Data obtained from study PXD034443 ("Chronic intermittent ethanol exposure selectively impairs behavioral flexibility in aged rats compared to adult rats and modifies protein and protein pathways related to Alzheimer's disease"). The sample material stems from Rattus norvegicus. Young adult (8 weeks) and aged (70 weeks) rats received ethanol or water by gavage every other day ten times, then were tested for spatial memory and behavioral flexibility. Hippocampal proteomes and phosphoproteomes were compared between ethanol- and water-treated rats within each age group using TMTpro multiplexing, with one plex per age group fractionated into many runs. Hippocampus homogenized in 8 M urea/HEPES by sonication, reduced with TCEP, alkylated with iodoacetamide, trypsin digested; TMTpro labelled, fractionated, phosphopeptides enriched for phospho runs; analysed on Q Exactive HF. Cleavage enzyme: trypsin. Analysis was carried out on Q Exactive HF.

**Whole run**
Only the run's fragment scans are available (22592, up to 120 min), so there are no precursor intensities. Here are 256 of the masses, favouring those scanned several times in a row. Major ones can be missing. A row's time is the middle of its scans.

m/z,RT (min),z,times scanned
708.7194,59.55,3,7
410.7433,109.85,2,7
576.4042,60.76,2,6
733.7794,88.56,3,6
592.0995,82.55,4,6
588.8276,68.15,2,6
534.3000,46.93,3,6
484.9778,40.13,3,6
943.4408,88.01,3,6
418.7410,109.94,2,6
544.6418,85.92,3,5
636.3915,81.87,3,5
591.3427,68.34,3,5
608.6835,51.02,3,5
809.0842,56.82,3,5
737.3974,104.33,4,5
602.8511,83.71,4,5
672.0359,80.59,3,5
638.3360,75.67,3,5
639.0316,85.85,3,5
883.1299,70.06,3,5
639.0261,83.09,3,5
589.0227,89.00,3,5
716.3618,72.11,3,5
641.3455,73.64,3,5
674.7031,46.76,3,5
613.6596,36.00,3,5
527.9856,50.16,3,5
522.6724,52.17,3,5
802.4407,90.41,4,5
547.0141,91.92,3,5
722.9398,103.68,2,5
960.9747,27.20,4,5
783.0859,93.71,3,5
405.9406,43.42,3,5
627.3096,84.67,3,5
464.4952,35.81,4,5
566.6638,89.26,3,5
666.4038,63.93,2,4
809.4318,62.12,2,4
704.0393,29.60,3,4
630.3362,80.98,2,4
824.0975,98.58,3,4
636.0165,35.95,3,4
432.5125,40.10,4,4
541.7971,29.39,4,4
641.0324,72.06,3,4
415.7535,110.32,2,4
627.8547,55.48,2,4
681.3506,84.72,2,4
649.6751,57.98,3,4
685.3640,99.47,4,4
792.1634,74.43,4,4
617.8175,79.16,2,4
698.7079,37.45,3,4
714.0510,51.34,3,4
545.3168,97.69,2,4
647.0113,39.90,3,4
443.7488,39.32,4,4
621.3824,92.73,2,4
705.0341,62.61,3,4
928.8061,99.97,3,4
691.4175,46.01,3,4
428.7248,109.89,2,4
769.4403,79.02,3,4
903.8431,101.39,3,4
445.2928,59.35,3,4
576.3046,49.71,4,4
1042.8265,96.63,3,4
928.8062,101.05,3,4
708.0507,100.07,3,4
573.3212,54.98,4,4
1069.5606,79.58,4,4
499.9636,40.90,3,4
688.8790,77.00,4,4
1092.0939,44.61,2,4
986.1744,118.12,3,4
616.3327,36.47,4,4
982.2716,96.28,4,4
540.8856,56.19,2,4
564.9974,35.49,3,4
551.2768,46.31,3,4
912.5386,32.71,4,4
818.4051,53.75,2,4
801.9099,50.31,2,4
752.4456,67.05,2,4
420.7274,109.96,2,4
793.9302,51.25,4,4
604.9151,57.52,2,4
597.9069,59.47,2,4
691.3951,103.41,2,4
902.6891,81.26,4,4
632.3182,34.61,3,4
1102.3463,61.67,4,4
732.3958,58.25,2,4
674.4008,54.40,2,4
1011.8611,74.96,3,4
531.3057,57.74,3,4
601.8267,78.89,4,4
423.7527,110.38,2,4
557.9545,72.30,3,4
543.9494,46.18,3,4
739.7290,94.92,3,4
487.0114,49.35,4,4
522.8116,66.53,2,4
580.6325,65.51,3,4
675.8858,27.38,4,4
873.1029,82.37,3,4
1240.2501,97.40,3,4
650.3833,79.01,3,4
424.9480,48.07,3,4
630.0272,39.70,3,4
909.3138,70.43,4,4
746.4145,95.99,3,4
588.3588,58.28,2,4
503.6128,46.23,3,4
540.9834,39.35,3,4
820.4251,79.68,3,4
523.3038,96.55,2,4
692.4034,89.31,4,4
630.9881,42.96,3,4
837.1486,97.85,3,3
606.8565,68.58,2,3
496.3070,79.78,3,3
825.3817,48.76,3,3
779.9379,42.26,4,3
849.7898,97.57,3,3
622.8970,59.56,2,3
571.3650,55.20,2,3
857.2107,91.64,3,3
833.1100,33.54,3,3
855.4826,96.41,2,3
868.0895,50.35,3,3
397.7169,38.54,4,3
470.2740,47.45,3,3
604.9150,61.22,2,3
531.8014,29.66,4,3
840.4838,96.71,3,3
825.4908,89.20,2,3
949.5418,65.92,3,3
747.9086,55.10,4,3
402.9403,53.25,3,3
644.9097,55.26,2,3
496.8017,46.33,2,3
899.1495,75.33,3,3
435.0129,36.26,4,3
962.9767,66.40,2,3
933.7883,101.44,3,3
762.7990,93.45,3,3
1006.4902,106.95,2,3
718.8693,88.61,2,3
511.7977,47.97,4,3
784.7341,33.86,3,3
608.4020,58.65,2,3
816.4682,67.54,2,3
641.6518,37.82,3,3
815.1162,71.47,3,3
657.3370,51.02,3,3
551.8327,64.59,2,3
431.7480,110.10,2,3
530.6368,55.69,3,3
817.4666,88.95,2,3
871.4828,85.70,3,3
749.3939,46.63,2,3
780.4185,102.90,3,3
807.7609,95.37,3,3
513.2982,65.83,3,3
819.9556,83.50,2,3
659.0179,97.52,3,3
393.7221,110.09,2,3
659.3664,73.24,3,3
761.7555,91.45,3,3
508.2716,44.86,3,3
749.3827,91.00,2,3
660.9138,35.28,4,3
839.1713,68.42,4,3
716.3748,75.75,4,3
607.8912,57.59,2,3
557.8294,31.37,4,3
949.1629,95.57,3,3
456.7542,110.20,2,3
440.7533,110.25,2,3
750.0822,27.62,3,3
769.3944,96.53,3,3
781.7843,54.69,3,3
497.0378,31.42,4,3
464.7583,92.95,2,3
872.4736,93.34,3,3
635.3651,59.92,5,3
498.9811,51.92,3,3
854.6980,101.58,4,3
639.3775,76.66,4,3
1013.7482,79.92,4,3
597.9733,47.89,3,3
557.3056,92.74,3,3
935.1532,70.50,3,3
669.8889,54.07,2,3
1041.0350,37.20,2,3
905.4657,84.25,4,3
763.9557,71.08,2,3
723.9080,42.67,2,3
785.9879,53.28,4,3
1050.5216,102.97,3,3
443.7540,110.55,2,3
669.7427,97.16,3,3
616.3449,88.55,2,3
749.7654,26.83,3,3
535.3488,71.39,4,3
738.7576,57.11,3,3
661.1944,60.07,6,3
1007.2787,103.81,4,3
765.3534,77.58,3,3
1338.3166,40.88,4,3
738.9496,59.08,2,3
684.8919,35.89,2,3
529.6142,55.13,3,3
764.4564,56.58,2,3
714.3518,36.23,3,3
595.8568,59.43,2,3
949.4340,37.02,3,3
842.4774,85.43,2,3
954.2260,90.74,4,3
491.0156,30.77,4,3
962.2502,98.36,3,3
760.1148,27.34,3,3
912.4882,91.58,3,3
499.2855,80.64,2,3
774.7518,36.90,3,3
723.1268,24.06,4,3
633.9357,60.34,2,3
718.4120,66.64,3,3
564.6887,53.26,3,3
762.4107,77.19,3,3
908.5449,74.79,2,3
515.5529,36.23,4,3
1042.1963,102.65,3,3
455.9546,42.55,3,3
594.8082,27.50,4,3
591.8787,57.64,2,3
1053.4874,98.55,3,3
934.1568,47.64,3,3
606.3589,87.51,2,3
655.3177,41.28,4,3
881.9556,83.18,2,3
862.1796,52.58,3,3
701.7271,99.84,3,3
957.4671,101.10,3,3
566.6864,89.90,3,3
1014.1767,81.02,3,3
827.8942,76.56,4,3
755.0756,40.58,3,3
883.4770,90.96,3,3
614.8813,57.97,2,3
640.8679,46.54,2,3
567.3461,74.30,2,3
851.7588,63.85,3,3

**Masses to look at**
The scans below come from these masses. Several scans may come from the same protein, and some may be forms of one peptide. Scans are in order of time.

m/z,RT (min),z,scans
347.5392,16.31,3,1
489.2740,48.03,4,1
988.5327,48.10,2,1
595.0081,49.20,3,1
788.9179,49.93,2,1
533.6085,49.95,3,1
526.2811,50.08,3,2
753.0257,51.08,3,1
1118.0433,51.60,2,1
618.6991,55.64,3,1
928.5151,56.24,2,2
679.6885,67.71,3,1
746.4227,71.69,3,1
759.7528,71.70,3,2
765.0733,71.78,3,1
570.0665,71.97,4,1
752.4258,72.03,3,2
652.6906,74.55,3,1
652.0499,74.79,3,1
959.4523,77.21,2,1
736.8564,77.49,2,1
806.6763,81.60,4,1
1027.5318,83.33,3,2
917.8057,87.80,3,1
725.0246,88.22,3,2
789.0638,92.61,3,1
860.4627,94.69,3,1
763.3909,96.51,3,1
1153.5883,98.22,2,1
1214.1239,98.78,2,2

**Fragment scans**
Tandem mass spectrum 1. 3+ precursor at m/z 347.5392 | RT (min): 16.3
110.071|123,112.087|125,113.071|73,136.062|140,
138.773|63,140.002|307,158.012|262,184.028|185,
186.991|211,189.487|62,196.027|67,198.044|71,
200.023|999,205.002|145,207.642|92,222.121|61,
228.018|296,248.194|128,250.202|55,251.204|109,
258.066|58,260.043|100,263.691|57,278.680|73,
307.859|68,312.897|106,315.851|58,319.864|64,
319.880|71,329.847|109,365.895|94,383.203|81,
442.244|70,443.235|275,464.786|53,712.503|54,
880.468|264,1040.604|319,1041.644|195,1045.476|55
Best candidate: [+304.2071]-HRPGGGR (60%)
Explained peaks: immonium H at 110.071, immonium R-NH3 at 112.087, y5^2 at 222.121, y5 at 443.235, p at 1040.604

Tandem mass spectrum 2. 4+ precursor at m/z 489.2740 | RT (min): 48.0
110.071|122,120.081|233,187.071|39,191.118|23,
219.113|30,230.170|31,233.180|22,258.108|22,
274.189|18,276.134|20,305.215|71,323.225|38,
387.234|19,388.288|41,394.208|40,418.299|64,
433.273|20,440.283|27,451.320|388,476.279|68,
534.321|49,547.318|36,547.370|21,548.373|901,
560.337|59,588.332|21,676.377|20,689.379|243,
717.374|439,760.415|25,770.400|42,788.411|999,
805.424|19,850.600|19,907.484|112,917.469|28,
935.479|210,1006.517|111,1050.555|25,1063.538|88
Best candidate: [+304.2071]-GNAQESLDTVSPK[+304.2071] (90%)
Explained peaks: internal QE at 258.108, whole tag at 305.215, y1 at 451.320, b2 at 476.279, b3 at 547.318, y2 at 548.373, y12-NH3^2 at 788.411

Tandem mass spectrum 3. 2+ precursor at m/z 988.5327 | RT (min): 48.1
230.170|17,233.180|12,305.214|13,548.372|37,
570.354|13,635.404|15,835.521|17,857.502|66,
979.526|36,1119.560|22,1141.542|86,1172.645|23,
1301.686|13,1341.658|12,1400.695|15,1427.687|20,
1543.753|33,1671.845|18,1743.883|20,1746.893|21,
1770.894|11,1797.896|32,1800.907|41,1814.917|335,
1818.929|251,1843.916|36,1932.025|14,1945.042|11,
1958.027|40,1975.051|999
Best candidate: [+304.2071]-GNAQESLDTVSPK[+304.2071], carrying a sodium ion in place of a proton (+21.982 Da) at an undetermined site (40%)
Explained peaks: whole tag at 305.214, y2 at 548.372, y3 at 635.404, y5 at 835.521, p-H2O^2 at 979.526, b8 at 1141.542, y8 at 1172.645, y9 at 1301.686, b10 at 1341.658

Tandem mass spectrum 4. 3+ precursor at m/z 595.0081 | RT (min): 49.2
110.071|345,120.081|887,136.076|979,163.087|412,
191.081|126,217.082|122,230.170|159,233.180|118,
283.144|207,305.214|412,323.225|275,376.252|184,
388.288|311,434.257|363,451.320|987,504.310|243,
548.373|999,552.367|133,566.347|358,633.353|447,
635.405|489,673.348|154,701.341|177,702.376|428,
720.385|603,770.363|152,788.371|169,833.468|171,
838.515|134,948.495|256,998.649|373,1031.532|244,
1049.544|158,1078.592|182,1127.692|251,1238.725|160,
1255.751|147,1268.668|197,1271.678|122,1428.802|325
Relative to scan 2, the neutral mass is about 171.06 Da lighter. The peaks in common include that scan's y1 and y2. Shifted by that mass: that scan's b3 to 376.252 (b1 here).
Best candidate: [+304.2071]-AQESLDTVSPK[+304.2071] (99%)
Explained peaks: internal ES at 217.082, whole tag at 305.214, b1 at 376.252, y1 at 451.320, b2 at 504.310, y2 at 548.373, b3 at 633.353, y3 at 635.405, b4-H2O at 702.376, b4 at 720.385, b5 at 833.468, b6 at 948.495, b7-H2O at 1031.532, b7 at 1049.544

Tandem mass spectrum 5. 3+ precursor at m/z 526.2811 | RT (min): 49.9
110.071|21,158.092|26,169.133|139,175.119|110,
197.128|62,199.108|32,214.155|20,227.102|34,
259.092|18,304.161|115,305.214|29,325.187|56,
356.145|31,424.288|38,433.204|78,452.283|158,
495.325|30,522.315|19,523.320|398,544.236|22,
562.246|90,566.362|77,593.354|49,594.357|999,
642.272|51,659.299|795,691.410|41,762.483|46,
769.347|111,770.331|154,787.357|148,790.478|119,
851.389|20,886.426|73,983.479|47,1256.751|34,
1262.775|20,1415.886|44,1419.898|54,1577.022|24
Best candidate: [+304.2071]-FAAPVQPEEER (99%)
Explained peaks: y1-NH3 at 158.092, internal PV-CO at 169.133, y1 at 175.119, internal PV at 197.128, internal PE-CO at 199.108, internal PE at 227.102, internal EE at 259.092, y2 at 304.161, whole tag at 305.214, internal PVQ at 325.187, internal PEE at 356.145, a1 at 424.288, y3 at 433.204, b1 at 452.283, a2 at 495.325, b2 at 523.320, y4-H2O at 544.236, y4 at 562.246, a3 at 566.362, b3 at 594.357, y5-NH3 at 642.272, y5 at 659.299, b4 at 691.410, a5 at 762.483, y6-H2O at 769.347, y6-NH3 at 770.331, y6 at 787.357, b5 at 790.478, y7 at 886.426, y8 at 983.479

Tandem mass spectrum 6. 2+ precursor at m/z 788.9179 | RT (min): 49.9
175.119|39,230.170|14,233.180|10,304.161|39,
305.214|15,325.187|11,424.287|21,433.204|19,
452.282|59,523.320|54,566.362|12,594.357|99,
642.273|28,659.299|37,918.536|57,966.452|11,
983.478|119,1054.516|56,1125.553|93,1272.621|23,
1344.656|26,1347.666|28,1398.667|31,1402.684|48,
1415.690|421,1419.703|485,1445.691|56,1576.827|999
The same neutral mass as scan 5, in a different charge state and at about the same time. Recurring here: scan 5's b1, b2, b3, y1, y2, y3, y5 and y8.
Best candidate: [+304.2071]-FAAPVQPEEER (99%)
Explained peaks: y1 at 175.119, y2 at 304.161, whole tag at 305.214, internal PVQ at 325.187, a1 at 424.287, y3 at 433.204, b1 at 452.282, b2 at 523.320, a3 at 566.362, b3 at 594.357, y5-NH3 at 642.273, y5 at 659.299, b6 at 918.536, y8-NH3 at 966.452, y8 at 983.478, y9 at 1054.516, y10 at 1125.553, p at 1576.827

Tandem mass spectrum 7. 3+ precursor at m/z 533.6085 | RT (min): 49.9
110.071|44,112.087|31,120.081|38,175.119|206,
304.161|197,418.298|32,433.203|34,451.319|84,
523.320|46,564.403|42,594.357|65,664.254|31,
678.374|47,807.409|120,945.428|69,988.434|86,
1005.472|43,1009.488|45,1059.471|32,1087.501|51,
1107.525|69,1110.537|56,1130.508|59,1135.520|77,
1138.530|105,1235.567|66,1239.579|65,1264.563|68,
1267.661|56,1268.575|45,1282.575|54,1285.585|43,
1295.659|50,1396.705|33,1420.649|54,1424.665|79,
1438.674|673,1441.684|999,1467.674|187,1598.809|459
Relative to scan 5, the neutral mass is about 21.98 Da heavier. The peaks in common include that scan's b2, b3, y1, y2 and y3.
Best candidate: [+304.2071]-FAAPVQPEEER with a sodium ion in place of a proton (+21.982 Da) (unlocalised) (90%)
Explained peaks: immonium R-NH3 at 112.087, immonium F at 120.081, y1 at 175.119, y2 at 304.161, y3 at 433.203, b2 at 523.320, b3 at 594.357, y5-NH3 at 664.254, y8-NH3 at 988.434, y9-NH3 at 1059.471, y10-NH3 at 1130.508, a9 at 1267.661, b9 at 1295.659, p at 1598.809

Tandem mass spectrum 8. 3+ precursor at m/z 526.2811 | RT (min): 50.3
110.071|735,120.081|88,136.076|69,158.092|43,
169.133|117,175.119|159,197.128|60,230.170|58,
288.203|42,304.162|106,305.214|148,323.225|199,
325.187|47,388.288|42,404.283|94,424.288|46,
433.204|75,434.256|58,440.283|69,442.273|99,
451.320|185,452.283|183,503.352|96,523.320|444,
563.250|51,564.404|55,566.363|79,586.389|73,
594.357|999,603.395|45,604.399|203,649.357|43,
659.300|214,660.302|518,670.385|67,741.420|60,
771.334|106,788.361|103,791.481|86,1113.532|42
The same precursor as scan 5 and at about the same time. Shared peaks include scan 5's b1, b2, b3, y1, y2, y3 and y5.
Best candidate: [+304.2071]-FAAPVQPEEER (99%)
Explained peaks: immonium F at 120.081, y1-NH3 at 158.092, internal PV-CO at 169.133, y1 at 175.119, internal PV at 197.128, y2 at 304.162, whole tag at 305.214, internal PVQ at 325.187, a1 at 424.288, y3 at 433.204, b1 at 452.283, b2 at 523.320, a3 at 566.363, b3 at 594.357, y5 at 659.300

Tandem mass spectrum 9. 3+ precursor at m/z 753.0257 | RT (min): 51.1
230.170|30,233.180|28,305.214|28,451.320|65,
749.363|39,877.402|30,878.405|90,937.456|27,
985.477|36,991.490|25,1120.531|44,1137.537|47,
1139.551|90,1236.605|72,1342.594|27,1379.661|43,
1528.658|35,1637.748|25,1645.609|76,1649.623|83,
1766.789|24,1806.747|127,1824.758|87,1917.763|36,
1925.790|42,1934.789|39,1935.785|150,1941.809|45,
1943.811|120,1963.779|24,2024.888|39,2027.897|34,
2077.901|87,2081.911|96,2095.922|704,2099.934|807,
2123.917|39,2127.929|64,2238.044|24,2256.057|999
Best candidate: [+304.2071]-GEEEEIEAEGEYDK[+304.2071] plus a sodium ion in place of a proton (+21.982 Da), site not determined (40%)
Explained peaks: whole tag at 305.214, y1 at 451.320, b4 at 749.363, b5 at 878.405, b6 at 991.490, b7 at 1120.531, y7 at 1137.537, b9 at 1342.594, y9 at 1379.661, b11 at 1528.658, y11 at 1637.748, y12 at 1766.789, b13 at 1806.747

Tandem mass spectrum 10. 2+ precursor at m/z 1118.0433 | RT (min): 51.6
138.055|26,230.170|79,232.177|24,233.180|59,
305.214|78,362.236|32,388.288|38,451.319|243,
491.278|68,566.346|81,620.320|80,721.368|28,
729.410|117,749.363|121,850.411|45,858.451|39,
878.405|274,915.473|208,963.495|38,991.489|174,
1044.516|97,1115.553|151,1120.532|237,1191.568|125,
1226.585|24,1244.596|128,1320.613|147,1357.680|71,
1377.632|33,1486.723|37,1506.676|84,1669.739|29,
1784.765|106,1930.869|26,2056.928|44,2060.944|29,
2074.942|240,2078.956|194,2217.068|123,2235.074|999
Best candidate: [+304.2071]-GEEEEIEAEGEYDK[+304.2071] (99%)
Explained peaks: whole tag at 305.214, b1 at 362.236, y1 at 451.319, b2 at 491.278, y2 at 566.346, b3 at 620.320, a4 at 721.368, y3 at 729.410, b4 at 749.363, a5 at 850.411, y4 at 858.451, b5 at 878.405, y5 at 915.473, a6 at 963.495, b6 at 991.489, y6 at 1044.516, y7 at 1115.553, b7 at 1120.532, b8 at 1191.568, y8-H2O at 1226.585, y8 at 1244.596, b9 at 1320.613, y9 at 1357.680, b10 at 1377.632, y10 at 1486.723, b11 at 1506.676, b12 at 1669.739, b13 at 1784.765, p at 2235.074

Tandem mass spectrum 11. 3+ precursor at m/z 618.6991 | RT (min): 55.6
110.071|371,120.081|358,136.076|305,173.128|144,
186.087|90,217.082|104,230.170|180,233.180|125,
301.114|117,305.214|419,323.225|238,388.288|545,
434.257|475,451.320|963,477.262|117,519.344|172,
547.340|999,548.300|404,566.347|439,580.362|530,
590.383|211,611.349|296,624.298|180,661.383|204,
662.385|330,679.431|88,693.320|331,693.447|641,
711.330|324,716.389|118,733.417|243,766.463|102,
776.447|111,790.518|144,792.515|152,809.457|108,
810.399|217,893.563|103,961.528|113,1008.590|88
Best candidate: ANDK[+304.2071]LDTVLEK[+304.2071] (99%)
Explained peaks: b2 at 186.087, b3 at 301.114, whole tag at 305.214, y1 at 451.320, y2 at 580.362, y3 at 693.447, b4-NH3 at 716.389, b4 at 733.417, internal DK[+304.2071]LD at 776.447, y4 at 792.515, y5 at 893.563, b6 at 961.528, y6 at 1008.590

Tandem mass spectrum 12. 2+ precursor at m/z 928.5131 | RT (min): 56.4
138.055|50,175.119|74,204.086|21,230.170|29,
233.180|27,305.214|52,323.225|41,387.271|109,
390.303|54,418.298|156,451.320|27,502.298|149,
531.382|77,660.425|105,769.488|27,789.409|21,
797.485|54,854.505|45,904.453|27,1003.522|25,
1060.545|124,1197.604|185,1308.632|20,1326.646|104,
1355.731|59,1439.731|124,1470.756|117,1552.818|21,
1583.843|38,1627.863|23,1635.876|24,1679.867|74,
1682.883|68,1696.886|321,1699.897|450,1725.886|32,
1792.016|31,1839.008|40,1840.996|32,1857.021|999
Best candidate: [+304.2071]-LIEHGVNTADDLVR (99%)
Explained peaks: y1 at 175.119, whole tag at 305.214, y3 at 387.271, a1 at 390.303, b1 at 418.298, y4 at 502.298, b2 at 531.382, b3 at 660.425, a4 at 769.488, y7 at 789.409, b4 at 797.485, b5 at 854.505

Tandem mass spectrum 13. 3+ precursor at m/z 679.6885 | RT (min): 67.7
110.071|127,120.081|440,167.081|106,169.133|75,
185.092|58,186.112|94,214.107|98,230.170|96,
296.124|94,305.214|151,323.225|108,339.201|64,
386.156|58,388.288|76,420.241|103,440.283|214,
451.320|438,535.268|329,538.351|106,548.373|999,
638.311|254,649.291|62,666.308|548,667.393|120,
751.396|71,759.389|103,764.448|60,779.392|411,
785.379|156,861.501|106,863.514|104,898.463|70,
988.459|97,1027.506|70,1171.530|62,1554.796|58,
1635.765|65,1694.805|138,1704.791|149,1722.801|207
Best candidate: [+304.2071]-DW[+31.9898]FIEM[+15.9949]PVESK[+304.2071] (90%)
Explained peaks: immonium F at 120.081, whole tag at 305.214, b1 at 420.241, y1 at 451.320, y2 at 538.351, b2 at 638.311, y3 at 667.393, b3 at 785.379, y5 at 863.514, b4 at 898.463, b5 at 1027.506

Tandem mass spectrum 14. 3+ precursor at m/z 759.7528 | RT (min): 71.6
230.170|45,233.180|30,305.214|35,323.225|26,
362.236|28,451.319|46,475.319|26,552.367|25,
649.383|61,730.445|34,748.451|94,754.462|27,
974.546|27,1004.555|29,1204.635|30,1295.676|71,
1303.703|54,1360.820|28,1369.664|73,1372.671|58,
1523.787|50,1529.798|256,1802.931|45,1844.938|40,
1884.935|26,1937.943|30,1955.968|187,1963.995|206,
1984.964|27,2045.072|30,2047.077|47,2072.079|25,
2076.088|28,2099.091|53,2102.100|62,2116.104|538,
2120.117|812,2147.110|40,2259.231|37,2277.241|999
Best candidate: [+304.2071]-GLSSVPEVAEVETTTK[+304.2071] with a sodium ion in place of a proton (+21.982 Da) (unlocalised) (90%)
Explained peaks: whole tag at 305.214, b1 at 362.236, y1 at 451.319, b2 at 475.319, y2 at 552.367, b4 at 649.383, b5-H2O at 730.445, b5 at 748.451, y4 at 754.462, b7 at 974.546, y8 at 1204.635, b10 at 1295.676, y9 at 1303.703, b12 at 1523.787, y11 at 1529.798, y14 at 1802.931, p at 2277.241

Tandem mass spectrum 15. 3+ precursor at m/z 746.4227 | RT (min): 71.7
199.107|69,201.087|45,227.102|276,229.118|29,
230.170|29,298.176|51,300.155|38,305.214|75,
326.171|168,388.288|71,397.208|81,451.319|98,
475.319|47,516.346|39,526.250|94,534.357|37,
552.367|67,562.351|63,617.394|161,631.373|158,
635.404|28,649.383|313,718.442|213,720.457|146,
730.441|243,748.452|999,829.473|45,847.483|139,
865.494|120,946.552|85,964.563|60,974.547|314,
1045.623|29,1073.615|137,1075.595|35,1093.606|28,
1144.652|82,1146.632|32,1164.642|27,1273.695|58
Compared with scan 14, the neutral mass is about 39.99 Da lighter. The peaks in common include that scan's b2, b4, b5, b7, y1 and y2. Moved by the same mass: that scan's y8 to 1164.642.
Best candidate: [+304.2071]-GLSSVPEVAEVETT[-18.0106]TK[+304.2071] (55%); alternatively [+304.2071]-GLSSVPEVAEVETTT[-18.0106]K[+304.2071] (25%); alternatively [+304.2071]-GLSSVPEVAEVET[-18.0106]TTK[+304.2071] (10%)
Same sequence; the site is what is uncertain.
Explained peaks (top candidate): internal PE-CO at 199.107, internal AE at 201.087, internal PE at 227.102, internal EV at 229.118, internal EVA at 300.155, whole tag at 305.214, internal VPE at 326.171, internal PEVA at 397.208, y1 at 451.319, b2 at 475.319, internal PEVAE at 526.250, a3 at 534.357, y2 at 552.367, b3 at 562.351, y3-H2O at 617.394, b4-H2O at 631.373, y3 at 635.404, b4 at 649.383, y4-H2O at 718.442, a5 at 720.457, b5-H2O at 730.441, b5 at 748.452, y5-H2O at 847.483, y5 at 865.494, y6-H2O at 946.552, y6 at 964.563, b7 at 974.547, a8 at 1045.623, b8 at 1073.615, y7-H2O at 1075.595, y7 at 1093.606, b9 at 1144.652, y8-H2O at 1146.632, y8 at 1164.642, b10 at 1273.695

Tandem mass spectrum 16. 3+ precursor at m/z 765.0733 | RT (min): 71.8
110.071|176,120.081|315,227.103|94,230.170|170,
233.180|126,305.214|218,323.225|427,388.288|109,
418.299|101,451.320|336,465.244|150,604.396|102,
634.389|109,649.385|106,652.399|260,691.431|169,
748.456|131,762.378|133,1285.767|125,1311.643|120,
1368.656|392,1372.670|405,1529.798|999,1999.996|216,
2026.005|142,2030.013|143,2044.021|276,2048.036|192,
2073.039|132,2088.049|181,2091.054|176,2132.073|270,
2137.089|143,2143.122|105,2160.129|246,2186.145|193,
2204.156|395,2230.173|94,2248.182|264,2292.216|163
Best candidate: [+304.2071]-GLSSVPEVAEVETTTK[+304.2071] with a calcium ion in place of two protons (+37.947 Da); the site is not settled (40%)
Explained peaks: whole tag at 305.214, y1 at 451.320, b4 at 649.385, b5 at 748.456, b10 at 1311.643

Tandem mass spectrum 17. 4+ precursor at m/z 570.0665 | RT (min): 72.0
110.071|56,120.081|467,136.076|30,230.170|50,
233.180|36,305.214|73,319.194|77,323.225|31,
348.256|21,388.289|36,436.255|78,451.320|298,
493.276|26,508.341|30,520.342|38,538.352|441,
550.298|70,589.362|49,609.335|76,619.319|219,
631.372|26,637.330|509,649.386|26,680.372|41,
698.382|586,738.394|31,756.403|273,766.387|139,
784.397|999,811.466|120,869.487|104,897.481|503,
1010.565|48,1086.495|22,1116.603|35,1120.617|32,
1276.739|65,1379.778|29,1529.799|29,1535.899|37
Best candidate: [+304.2071]-GLSSVPEVAEVETTTK[+304.2071] plus a sodium ion in place of a proton (+21.982 Da), site not determined (40%)
Explained peaks: whole tag at 305.214, y1 at 451.320, b4-H2O at 631.372, b4 at 649.386, y11-H2O^2 at 756.403, y11 at 1529.799

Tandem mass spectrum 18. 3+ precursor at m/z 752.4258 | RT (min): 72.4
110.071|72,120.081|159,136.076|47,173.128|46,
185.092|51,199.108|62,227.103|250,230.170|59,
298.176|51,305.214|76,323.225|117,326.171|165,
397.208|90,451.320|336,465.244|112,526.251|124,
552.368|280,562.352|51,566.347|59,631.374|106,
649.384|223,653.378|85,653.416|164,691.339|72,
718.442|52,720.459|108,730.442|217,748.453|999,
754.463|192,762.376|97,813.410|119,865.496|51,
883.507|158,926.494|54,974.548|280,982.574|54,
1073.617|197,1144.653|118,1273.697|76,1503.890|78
Against scan 14, this peptide measures about 21.98 Da lighter. Recurring here: that scan's b4, b5, b7, y1, y2 and y4. Moved by the same mass: that scan's b10 to 1273.697.
Best candidate: [+304.2071]-GLSSVPEVAEVETTTK[+304.2071] (99%)
Explained peaks: internal PE-CO at 199.108, internal PE at 227.103, whole tag at 305.214, internal VPE at 326.171, internal PEVA at 397.208, y1 at 451.320, internal PEVAE at 526.251, y2 at 552.368, b3 at 562.352, b4-H2O at 631.374, b4 at 649.384, y3 at 653.416, a5 at 720.459, b5-H2O at 730.442, b5 at 748.453, y4 at 754.463, y5-H2O at 865.496, y5 at 883.507, b7 at 974.548, y6 at 982.574, b8 at 1073.617, b9 at 1144.653, b10 at 1273.697

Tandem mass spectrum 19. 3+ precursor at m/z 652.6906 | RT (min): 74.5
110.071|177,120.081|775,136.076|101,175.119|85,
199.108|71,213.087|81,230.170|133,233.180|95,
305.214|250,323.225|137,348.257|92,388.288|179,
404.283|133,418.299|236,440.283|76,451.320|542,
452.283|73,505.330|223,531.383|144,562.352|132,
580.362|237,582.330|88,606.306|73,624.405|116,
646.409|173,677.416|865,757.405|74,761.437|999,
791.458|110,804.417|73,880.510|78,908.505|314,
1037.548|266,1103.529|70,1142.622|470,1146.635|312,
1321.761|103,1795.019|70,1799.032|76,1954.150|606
Best candidate: [+304.2071]-LLDDFEQNPEK[+304.2071] (99%)
Explained peaks: immonium F at 120.081, whole tag at 305.214, b1 at 418.299, y1 at 451.320, b2 at 531.383, y2-H2O at 562.352, y2 at 580.362, b3 at 646.409, y3 at 677.416, b4 at 761.437, y4 at 791.458, a5 at 880.510, b5 at 908.505, b6 at 1037.548

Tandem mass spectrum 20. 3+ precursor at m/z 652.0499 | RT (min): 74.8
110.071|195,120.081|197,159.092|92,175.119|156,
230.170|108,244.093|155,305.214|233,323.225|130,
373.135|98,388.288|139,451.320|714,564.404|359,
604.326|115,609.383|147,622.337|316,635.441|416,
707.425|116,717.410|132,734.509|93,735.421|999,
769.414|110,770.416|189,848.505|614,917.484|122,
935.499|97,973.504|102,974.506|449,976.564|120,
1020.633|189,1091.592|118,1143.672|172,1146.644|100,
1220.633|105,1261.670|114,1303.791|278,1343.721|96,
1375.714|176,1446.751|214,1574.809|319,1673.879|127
Best candidate: [+304.2071]-ETSLIQDEVALK[+304.2071] (99%)
Explained peaks: internal QD at 244.093, whole tag at 305.214, internal QDE at 373.135, y1 at 451.320, y2 at 564.404, b3-H2O at 604.326, b3 at 622.337, y3 at 635.441, a4 at 707.425, b4-H2O at 717.410, y4 at 734.509, b4 at 735.421, b5 at 848.505, b6 at 976.564, b7 at 1091.592, b8 at 1220.633

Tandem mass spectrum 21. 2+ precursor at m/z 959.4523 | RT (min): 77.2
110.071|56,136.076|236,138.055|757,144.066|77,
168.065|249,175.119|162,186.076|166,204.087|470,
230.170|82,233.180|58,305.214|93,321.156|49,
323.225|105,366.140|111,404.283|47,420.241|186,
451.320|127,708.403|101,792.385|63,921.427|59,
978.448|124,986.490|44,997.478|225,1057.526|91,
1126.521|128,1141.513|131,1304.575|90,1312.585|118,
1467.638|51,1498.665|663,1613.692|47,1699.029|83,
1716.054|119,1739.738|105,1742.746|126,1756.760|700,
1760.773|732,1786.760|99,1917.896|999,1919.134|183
Best candidate: [+304.2071]-DWGEEGYYYLYR (99%)
Explained peaks: immonium Y at 136.076, y1 at 175.119, whole tag at 305.214, y2-NH3 at 321.156, b1 at 420.241, b4 at 792.385, b5 at 921.427, b6 at 978.448, y7 at 997.478, y8 at 1126.521, b7 at 1141.513, b8 at 1304.575, y10 at 1312.585, b9 at 1467.638, y11 at 1498.665, p at 1917.896

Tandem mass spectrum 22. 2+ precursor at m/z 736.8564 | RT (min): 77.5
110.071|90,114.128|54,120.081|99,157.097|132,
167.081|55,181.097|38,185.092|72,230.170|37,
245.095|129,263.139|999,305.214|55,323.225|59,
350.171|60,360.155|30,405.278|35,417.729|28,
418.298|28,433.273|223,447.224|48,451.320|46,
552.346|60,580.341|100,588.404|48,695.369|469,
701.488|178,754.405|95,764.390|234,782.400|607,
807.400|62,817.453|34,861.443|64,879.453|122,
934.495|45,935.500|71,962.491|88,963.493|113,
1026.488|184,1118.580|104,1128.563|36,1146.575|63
Best candidate: [+304.2071]-QFDSPM[+15.9949]PSPF (99%)
Explained peaks: immonium F at 120.081, internal SP-CO at 157.097, internal SP-H2O at 167.081, internal SP at 185.092, internal PM[+15.9949] at 245.095, y2 at 263.139, whole tag at 305.214, y3 at 350.171, a1 at 405.278, b1 at 433.273, y4 at 447.224, a2 at 552.346, b2 at 580.341, b3 at 695.369, a4 at 754.405, b4-H2O at 764.390, b4 at 782.400, b5-H2O at 861.443, b5 at 879.453, b6-CH4SO at 962.491, b6 at 1026.488, b8-CH4SO at 1146.575

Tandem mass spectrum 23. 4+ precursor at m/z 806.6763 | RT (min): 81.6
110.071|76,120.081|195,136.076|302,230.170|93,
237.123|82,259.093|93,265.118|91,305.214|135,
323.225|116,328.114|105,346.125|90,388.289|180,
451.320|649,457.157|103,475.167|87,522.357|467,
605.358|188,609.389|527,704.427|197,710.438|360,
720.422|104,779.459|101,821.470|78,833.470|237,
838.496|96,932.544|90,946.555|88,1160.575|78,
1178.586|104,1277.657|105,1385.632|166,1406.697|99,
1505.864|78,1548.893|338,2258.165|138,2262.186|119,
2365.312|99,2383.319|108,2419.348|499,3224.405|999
Best candidate: ESEEVGDK[+304.2071]VELFGLGVTYEQTSAK[+304.2071] (90%)
Explained peaks: immonium F at 120.081, immonium Y at 136.076, internal TY-CO at 237.123, internal EE at 259.093, internal TY at 265.118, whole tag at 305.214, b3-H2O at 328.114, b3 at 346.125, y1 at 451.320, b4-H2O at 457.157, b4 at 475.167, y2 at 522.357, internal GDK[+304.2071] at 605.358, y3 at 609.389, internal VGDK[+304.2071] at 704.427, y4 at 710.438, y5-NH3 at 821.470, y5 at 838.496, b8-H2O at 1160.575, b8 at 1178.586, b9 at 1277.657, b10 at 1406.697

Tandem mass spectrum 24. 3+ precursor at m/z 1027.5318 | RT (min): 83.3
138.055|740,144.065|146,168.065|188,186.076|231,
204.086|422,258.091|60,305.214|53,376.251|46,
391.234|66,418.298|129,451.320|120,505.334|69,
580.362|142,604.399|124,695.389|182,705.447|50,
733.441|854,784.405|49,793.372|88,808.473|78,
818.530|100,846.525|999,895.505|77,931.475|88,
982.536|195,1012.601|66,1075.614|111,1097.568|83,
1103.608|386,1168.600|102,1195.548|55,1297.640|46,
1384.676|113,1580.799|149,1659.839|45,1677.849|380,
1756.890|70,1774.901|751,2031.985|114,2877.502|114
Best candidate: [+304.2071]-LSVEIPC[+57.0215]PPPVSEADSSIDEK[+304.2071] + O-linked sugar of composition HexNAc1 (+203.079 Da) (site open) (90%)
Explained peaks: oxonium HexNAc fragment at 138.055, oxonium HexNAc fragment at 144.065, oxonium HexNAc-2H2O at 168.065, oxonium HexNAc-H2O at 186.076, oxonium HexNAc at 204.086, internal PC[+57.0215] at 258.091, whole tag at 305.214, internal PPPV at 391.234, b1 at 418.298, y1 at 451.320, b2 at 505.334, y2 at 580.362, b3 at 604.399, y3 at 695.389, a4 at 705.447, b4 at 733.441, y4 at 808.473, a5 at 818.530, b5 at 846.525, y5 at 895.505, y6 at 982.536, a7 at 1075.614, y7 at 1097.568, b7 at 1103.608, y8 at 1168.600, y9 at 1297.640, y10 at 1384.676, y12 at 1580.799, y13-H2O at 1659.839, y13 at 1677.849, y14-H2O at 1756.890, y14 at 1774.901, y16 at 2031.985, Y0 at 2877.502

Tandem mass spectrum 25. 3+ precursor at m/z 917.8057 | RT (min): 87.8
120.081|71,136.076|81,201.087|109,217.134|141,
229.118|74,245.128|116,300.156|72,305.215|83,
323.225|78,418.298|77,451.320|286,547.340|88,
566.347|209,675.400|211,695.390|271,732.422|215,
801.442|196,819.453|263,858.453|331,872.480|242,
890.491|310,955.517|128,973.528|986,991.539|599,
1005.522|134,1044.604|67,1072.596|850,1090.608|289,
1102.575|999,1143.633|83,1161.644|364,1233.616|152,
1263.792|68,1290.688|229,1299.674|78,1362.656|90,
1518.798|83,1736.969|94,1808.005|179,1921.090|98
Best candidate: [+304.2071]-LEGAGSATVAEVEMPFYEDK[+304.2071] (99%)
Explained peaks: immonium F at 120.081, immonium Y at 136.076, internal AE at 201.087, internal PF-CO at 217.134, internal EV at 229.118, internal PF at 245.128, internal VAE at 300.156, whole tag at 305.215, b1 at 418.298, y1 at 451.320, b2 at 547.340, y2 at 566.347, b4 at 675.400, y3 at 695.390, b5 at 732.422, b6-H2O at 801.442, b6 at 819.453, y4 at 858.453, b7-H2O at 872.480, b7 at 890.491, b8-H2O at 973.528, b8 at 991.539, y5 at 1005.522, b9-H2O at 1072.596, b9 at 1090.608, y6 at 1102.575, b10-H2O at 1143.633, b10 at 1161.644, y7 at 1233.616, b11 at 1290.688, y8 at 1362.656, b13 at 1518.798

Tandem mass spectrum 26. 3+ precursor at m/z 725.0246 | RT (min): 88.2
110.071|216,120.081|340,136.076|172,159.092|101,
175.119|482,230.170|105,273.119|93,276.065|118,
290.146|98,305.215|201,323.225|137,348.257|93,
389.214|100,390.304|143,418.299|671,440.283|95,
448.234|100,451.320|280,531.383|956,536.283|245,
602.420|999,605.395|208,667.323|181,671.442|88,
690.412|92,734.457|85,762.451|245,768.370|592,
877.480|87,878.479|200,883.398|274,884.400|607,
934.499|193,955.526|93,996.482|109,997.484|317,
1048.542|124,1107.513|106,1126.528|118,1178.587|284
Best candidate: [+304.2071]-LLAC[+57.0215]DGNEIDTMFVDR (99%)
Explained peaks: immonium F at 120.081, y1 at 175.119, y2-NH3 at 273.119, internal C[+57.0215]D at 276.065, y2 at 290.146, whole tag at 305.215, y3 at 389.214, a1 at 390.304, b1 at 418.299, b2 at 531.383, y4 at 536.283, b3 at 602.420, y5 at 667.323, a4 at 734.457, b4 at 762.451, y6 at 768.370, b5 at 877.480, y7 at 883.398, b6 at 934.499, y8 at 996.482, b7 at 1048.542, y9-H2O at 1107.513

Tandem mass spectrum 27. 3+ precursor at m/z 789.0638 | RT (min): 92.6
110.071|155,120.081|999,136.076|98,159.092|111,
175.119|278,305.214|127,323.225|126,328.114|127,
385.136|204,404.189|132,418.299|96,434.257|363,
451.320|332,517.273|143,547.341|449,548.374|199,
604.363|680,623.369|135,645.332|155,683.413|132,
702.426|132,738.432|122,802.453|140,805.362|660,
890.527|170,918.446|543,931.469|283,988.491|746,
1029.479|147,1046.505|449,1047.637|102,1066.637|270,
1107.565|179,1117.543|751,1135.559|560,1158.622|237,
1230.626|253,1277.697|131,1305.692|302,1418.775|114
Best candidate: unknown

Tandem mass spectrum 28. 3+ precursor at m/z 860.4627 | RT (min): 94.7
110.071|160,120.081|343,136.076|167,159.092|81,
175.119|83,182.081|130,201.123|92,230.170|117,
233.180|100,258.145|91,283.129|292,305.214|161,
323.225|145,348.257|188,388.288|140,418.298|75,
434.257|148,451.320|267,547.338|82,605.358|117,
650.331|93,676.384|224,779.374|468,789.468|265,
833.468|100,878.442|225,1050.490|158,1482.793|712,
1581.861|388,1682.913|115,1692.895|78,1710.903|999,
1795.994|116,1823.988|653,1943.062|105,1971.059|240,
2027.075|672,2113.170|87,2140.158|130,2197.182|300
Best candidate: [+304.2071]-ESEEVGDK[+304.2071]VELFGLGVTY (99%)
Explained peaks: immonium F at 120.081, immonium Y at 136.076, y1 at 182.081, internal VT at 201.123, internal GVT at 258.145, y2 at 283.129, whole tag at 305.214, b1 at 434.257, internal GDK[+304.2071] at 605.358, b3 at 650.331, b4 at 779.374, b5 at 878.442, b7 at 1050.490, b8 at 1482.793, b9 at 1581.861, a10 at 1682.913, b10-H2O at 1692.895, b10 at 1710.903, a11 at 1795.994, b11 at 1823.988, a12 at 1943.062, b12 at 1971.059

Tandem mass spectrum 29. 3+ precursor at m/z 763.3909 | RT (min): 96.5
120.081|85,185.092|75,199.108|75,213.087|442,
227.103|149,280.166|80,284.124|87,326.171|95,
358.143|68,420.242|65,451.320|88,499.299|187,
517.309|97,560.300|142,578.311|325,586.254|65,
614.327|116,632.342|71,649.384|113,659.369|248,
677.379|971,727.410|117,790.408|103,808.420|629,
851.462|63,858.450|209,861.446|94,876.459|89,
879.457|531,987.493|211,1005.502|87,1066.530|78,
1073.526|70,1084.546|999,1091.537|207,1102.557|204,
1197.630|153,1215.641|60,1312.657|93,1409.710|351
Best candidate: [+304.2071]-N[-17.0265]GTVMAPDLPEMLDLAGTR (70%)
Explained peaks: internal PD-CO at 185.092, internal PE-CO at 199.108, internal PD at 213.087, internal PE at 227.103, internal APD at 284.124, internal PDL at 326.171, internal PEM at 358.143, y5-H2O at 499.299, y5 at 517.309, b3 at 560.300, internal PEMLD at 586.254, y6-H2O at 614.327, y6 at 632.342, b4 at 659.369, y7-H2O at 727.410, b5 at 790.408, y8-H2O at 858.450, b6 at 861.446, y8 at 876.459, y9-H2O at 987.493, y9 at 1005.502, b8 at 1073.526, y10-H2O at 1084.546, y10 at 1102.557, y11-H2O at 1197.630, y11 at 1215.641, y12-H2O at 1312.657, y13-H2O at 1409.710

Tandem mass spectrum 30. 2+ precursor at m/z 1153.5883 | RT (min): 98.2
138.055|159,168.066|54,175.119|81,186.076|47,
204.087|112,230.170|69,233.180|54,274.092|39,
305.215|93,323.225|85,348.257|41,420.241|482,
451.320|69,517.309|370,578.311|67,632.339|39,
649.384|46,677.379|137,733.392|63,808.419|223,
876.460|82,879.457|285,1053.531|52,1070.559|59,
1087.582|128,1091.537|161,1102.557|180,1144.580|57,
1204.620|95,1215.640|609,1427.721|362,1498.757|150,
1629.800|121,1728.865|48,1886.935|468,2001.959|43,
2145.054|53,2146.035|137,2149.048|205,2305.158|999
Best candidate: [+304.2071]-N[+0.9840]GTVMAPDLPEMLDLAGTR (99%)
Explained peaks: y1 at 175.119, whole tag at 305.215, b1 at 420.241, y5 at 517.309, b3 at 578.311, y6 at 632.339, a4 at 649.384, b4 at 677.379, b5 at 808.419, y8 at 876.460, b6 at 879.457, b8 at 1091.537, y10 at 1102.557, p-H2O^2 at 1144.580, b9 at 1204.620, y11 at 1215.640, y13 at 1427.721, y14 at 1498.757, y15 at 1629.800, y16 at 1728.865, y18 at 1886.935

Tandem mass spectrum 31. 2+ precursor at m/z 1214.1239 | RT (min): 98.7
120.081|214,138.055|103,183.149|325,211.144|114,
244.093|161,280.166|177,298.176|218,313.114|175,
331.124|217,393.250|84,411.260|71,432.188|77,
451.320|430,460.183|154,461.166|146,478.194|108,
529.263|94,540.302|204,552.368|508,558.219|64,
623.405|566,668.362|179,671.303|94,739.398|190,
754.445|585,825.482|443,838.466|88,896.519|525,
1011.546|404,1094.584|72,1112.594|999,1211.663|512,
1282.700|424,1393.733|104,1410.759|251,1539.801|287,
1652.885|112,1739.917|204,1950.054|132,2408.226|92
Best candidate: QDSFPISLEQAVTDAAMATK[+304.2071] (99%)
Explained peaks: immonium F at 120.081, internal PI-CO at 183.149, internal PI at 211.144, b2 at 244.093, internal PIS-H2O at 280.166, internal PIS at 298.176, b3-H2O at 313.114, b3 at 331.124, internal PISL at 411.260, y1 at 451.320, b4-H2O at 460.183, b4-NH3 at 461.166, b4 at 478.194, internal PISLE at 540.302, y2 at 552.368, b5-NH3 at 558.219, y3 at 623.405, internal PISLEQ at 668.362, b6-NH3 at 671.303, y4 at 754.445, y5 at 825.482, y6 at 896.519, y7 at 1011.546, y8-H2O at 1094.584, y8 at 1112.594, y9 at 1211.663, y10 at 1282.700, y11-NH3 at 1393.733, y11 at 1410.759, y12 at 1539.801, y13 at 1652.885, y14 at 1739.917, y16 at 1950.054

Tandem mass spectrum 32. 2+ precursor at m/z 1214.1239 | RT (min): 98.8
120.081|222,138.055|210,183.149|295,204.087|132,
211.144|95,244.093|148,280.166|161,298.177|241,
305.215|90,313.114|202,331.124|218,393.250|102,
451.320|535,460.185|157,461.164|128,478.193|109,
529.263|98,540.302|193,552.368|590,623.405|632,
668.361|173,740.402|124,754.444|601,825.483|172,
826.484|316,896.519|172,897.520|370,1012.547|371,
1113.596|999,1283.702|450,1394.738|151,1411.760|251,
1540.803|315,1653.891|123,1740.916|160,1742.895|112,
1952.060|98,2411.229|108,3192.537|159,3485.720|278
The same precursor as scan 31 and at about the same time. Shared peaks include that scan's b3, b4, y1, y2, y3, y4, y5 and y6.
Best candidate: QDSFPISLEQAVTDAAMATK[+304.2071] (90%)
Explained peaks: immonium F at 120.081, b2 at 244.093, internal PIS-H2O at 280.166, internal PIS at 298.177, whole tag at 305.215, b3-H2O at 313.114, b3 at 331.124, y1 at 451.320, b4-H2O at 460.185, b4-NH3 at 461.164, b4 at 478.193, internal PISLE at 540.302, y2 at 552.368, y3 at 623.405, internal PISLEQ at 668.361, y4 at 754.444, y5 at 825.483, y6 at 896.519

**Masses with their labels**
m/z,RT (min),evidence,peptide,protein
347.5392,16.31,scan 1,[+304.2071]-HRPGGGR (uncertain),"Map2, if the peptide is right"
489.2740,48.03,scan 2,[+304.2071]-GNAQESLDTVSPK[+304.2071],Map2
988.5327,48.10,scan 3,[+304.2071]-GNAQESLDTVSPK[+304.2071] + a sodium ion in place of a proton (+21.982 Da) (site open) (only a guess),"Map2, if the peptide is right"
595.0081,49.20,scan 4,[+304.2071]-AQESLDTVSPK[+304.2071],Map2
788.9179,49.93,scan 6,[+304.2071]-FAAPVQPEEER,Map2
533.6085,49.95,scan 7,"[+304.2071]-FAAPVQPEEER plus a sodium ion in place of a proton (+21.982 Da), site not determined",Map2
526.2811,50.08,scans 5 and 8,[+304.2071]-FAAPVQPEEER,Map2
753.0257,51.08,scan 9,"[+304.2071]-GEEEEIEAEGEYDK[+304.2071] plus a sodium ion in place of a proton (+21.982 Da), site not determined (only a guess)","Map2, if the peptide is right"
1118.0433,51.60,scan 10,[+304.2071]-GEEEEIEAEGEYDK[+304.2071],Map2
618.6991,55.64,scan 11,ANDK[+304.2071]LDTVLEK[+304.2071],Map2
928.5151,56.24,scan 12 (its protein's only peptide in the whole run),[+304.2071]-LIEHGVNTADDLVR,Crlf3 (rests on one peptide)
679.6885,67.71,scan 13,[+304.2071]-DW[+31.9898]FIEM[+15.9949]PVESK[+304.2071],Map2
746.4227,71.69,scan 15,[+304.2071]-GLSSVPEVAEVETT[-18.0106]TK[+304.2071] (site uncertain),Map2
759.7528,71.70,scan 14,[+304.2071]-GLSSVPEVAEVETTTK[+304.2071] with a sodium ion in place of a proton (+21.982 Da); the site is not settled,Map2
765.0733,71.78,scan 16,"[+304.2071]-GLSSVPEVAEVETTTK[+304.2071], carrying a calcium ion in place of two protons (+37.947 Da) at an undetermined site (only a guess)","Map2, if the peptide is right"
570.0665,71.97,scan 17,"[+304.2071]-GLSSVPEVAEVETTTK[+304.2071], carrying a sodium ion in place of a proton (+21.982 Da) at an undetermined site (only a guess)","Map2, if the peptide is right"
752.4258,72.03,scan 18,[+304.2071]-GLSSVPEVAEVETTTK[+304.2071],Map2
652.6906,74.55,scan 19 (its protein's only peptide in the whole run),[+304.2071]-LLDDFEQNPEK[+304.2071],Zfyve16 (rests on one peptide)
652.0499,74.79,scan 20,[+304.2071]-ETSLIQDEVALK[+304.2071],Map2
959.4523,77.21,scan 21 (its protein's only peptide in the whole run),[+304.2071]-DWGEEGYYYLYR,Ctsf (rests on one peptide)
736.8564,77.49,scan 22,[+304.2071]-QFDSPM[+15.9949]PSPF,Map2
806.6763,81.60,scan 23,ESEEVGDK[+304.2071]VELFGLGVTYEQTSAK[+304.2071],Map2
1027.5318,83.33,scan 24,"[+304.2071]-LSVEIPC[+57.0215]PPPVSEADSSIDEK[+304.2071] plus O-linked sugar of composition HexNAc1 (+203.079 Da), site not determined",Map2
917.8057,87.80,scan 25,[+304.2071]-LEGAGSATVAEVEMPFYEDK[+304.2071],Map2
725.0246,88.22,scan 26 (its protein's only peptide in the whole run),[+304.2071]-LLAC[+57.0215]DGNEIDTMFVDR,Abhd16a (rests on one peptide)
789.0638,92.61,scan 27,not assigned,-
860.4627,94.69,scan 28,[+304.2071]-ESEEVGDK[+304.2071]VELFGLGVTY,Map2
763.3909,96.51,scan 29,[+304.2071]-N[-17.0265]GTVMAPDLPEMLDLAGTR (uncertain),"Map2, if the peptide is right"
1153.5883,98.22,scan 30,[+304.2071]-N[+0.9840]GTVMAPDLPEMLDLAGTR,Map2
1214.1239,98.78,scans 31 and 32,QDSFPISLEQAVTDAAMATK[+304.2071],Map2

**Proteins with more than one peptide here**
- Scans 2, 4, 5, 6, 7, 8, 10, 11, 13, 14, 15, 18, 20, 22, 23, 24, 25, 28, 30, 31 and 32: 15 peptides of Microtubule-associated protein 2 (Map2, P15146). These scans cover residues 264-274, 308-317, 496-515, 547-566, 600-612, 802-820, 959-969, 982-1005, 1021-1036, 1164-1196, 1241-1254 and 1318-1328 of its 1861 residues. Scans 1, 3, 9, 16, 17 and 29 may belong here too.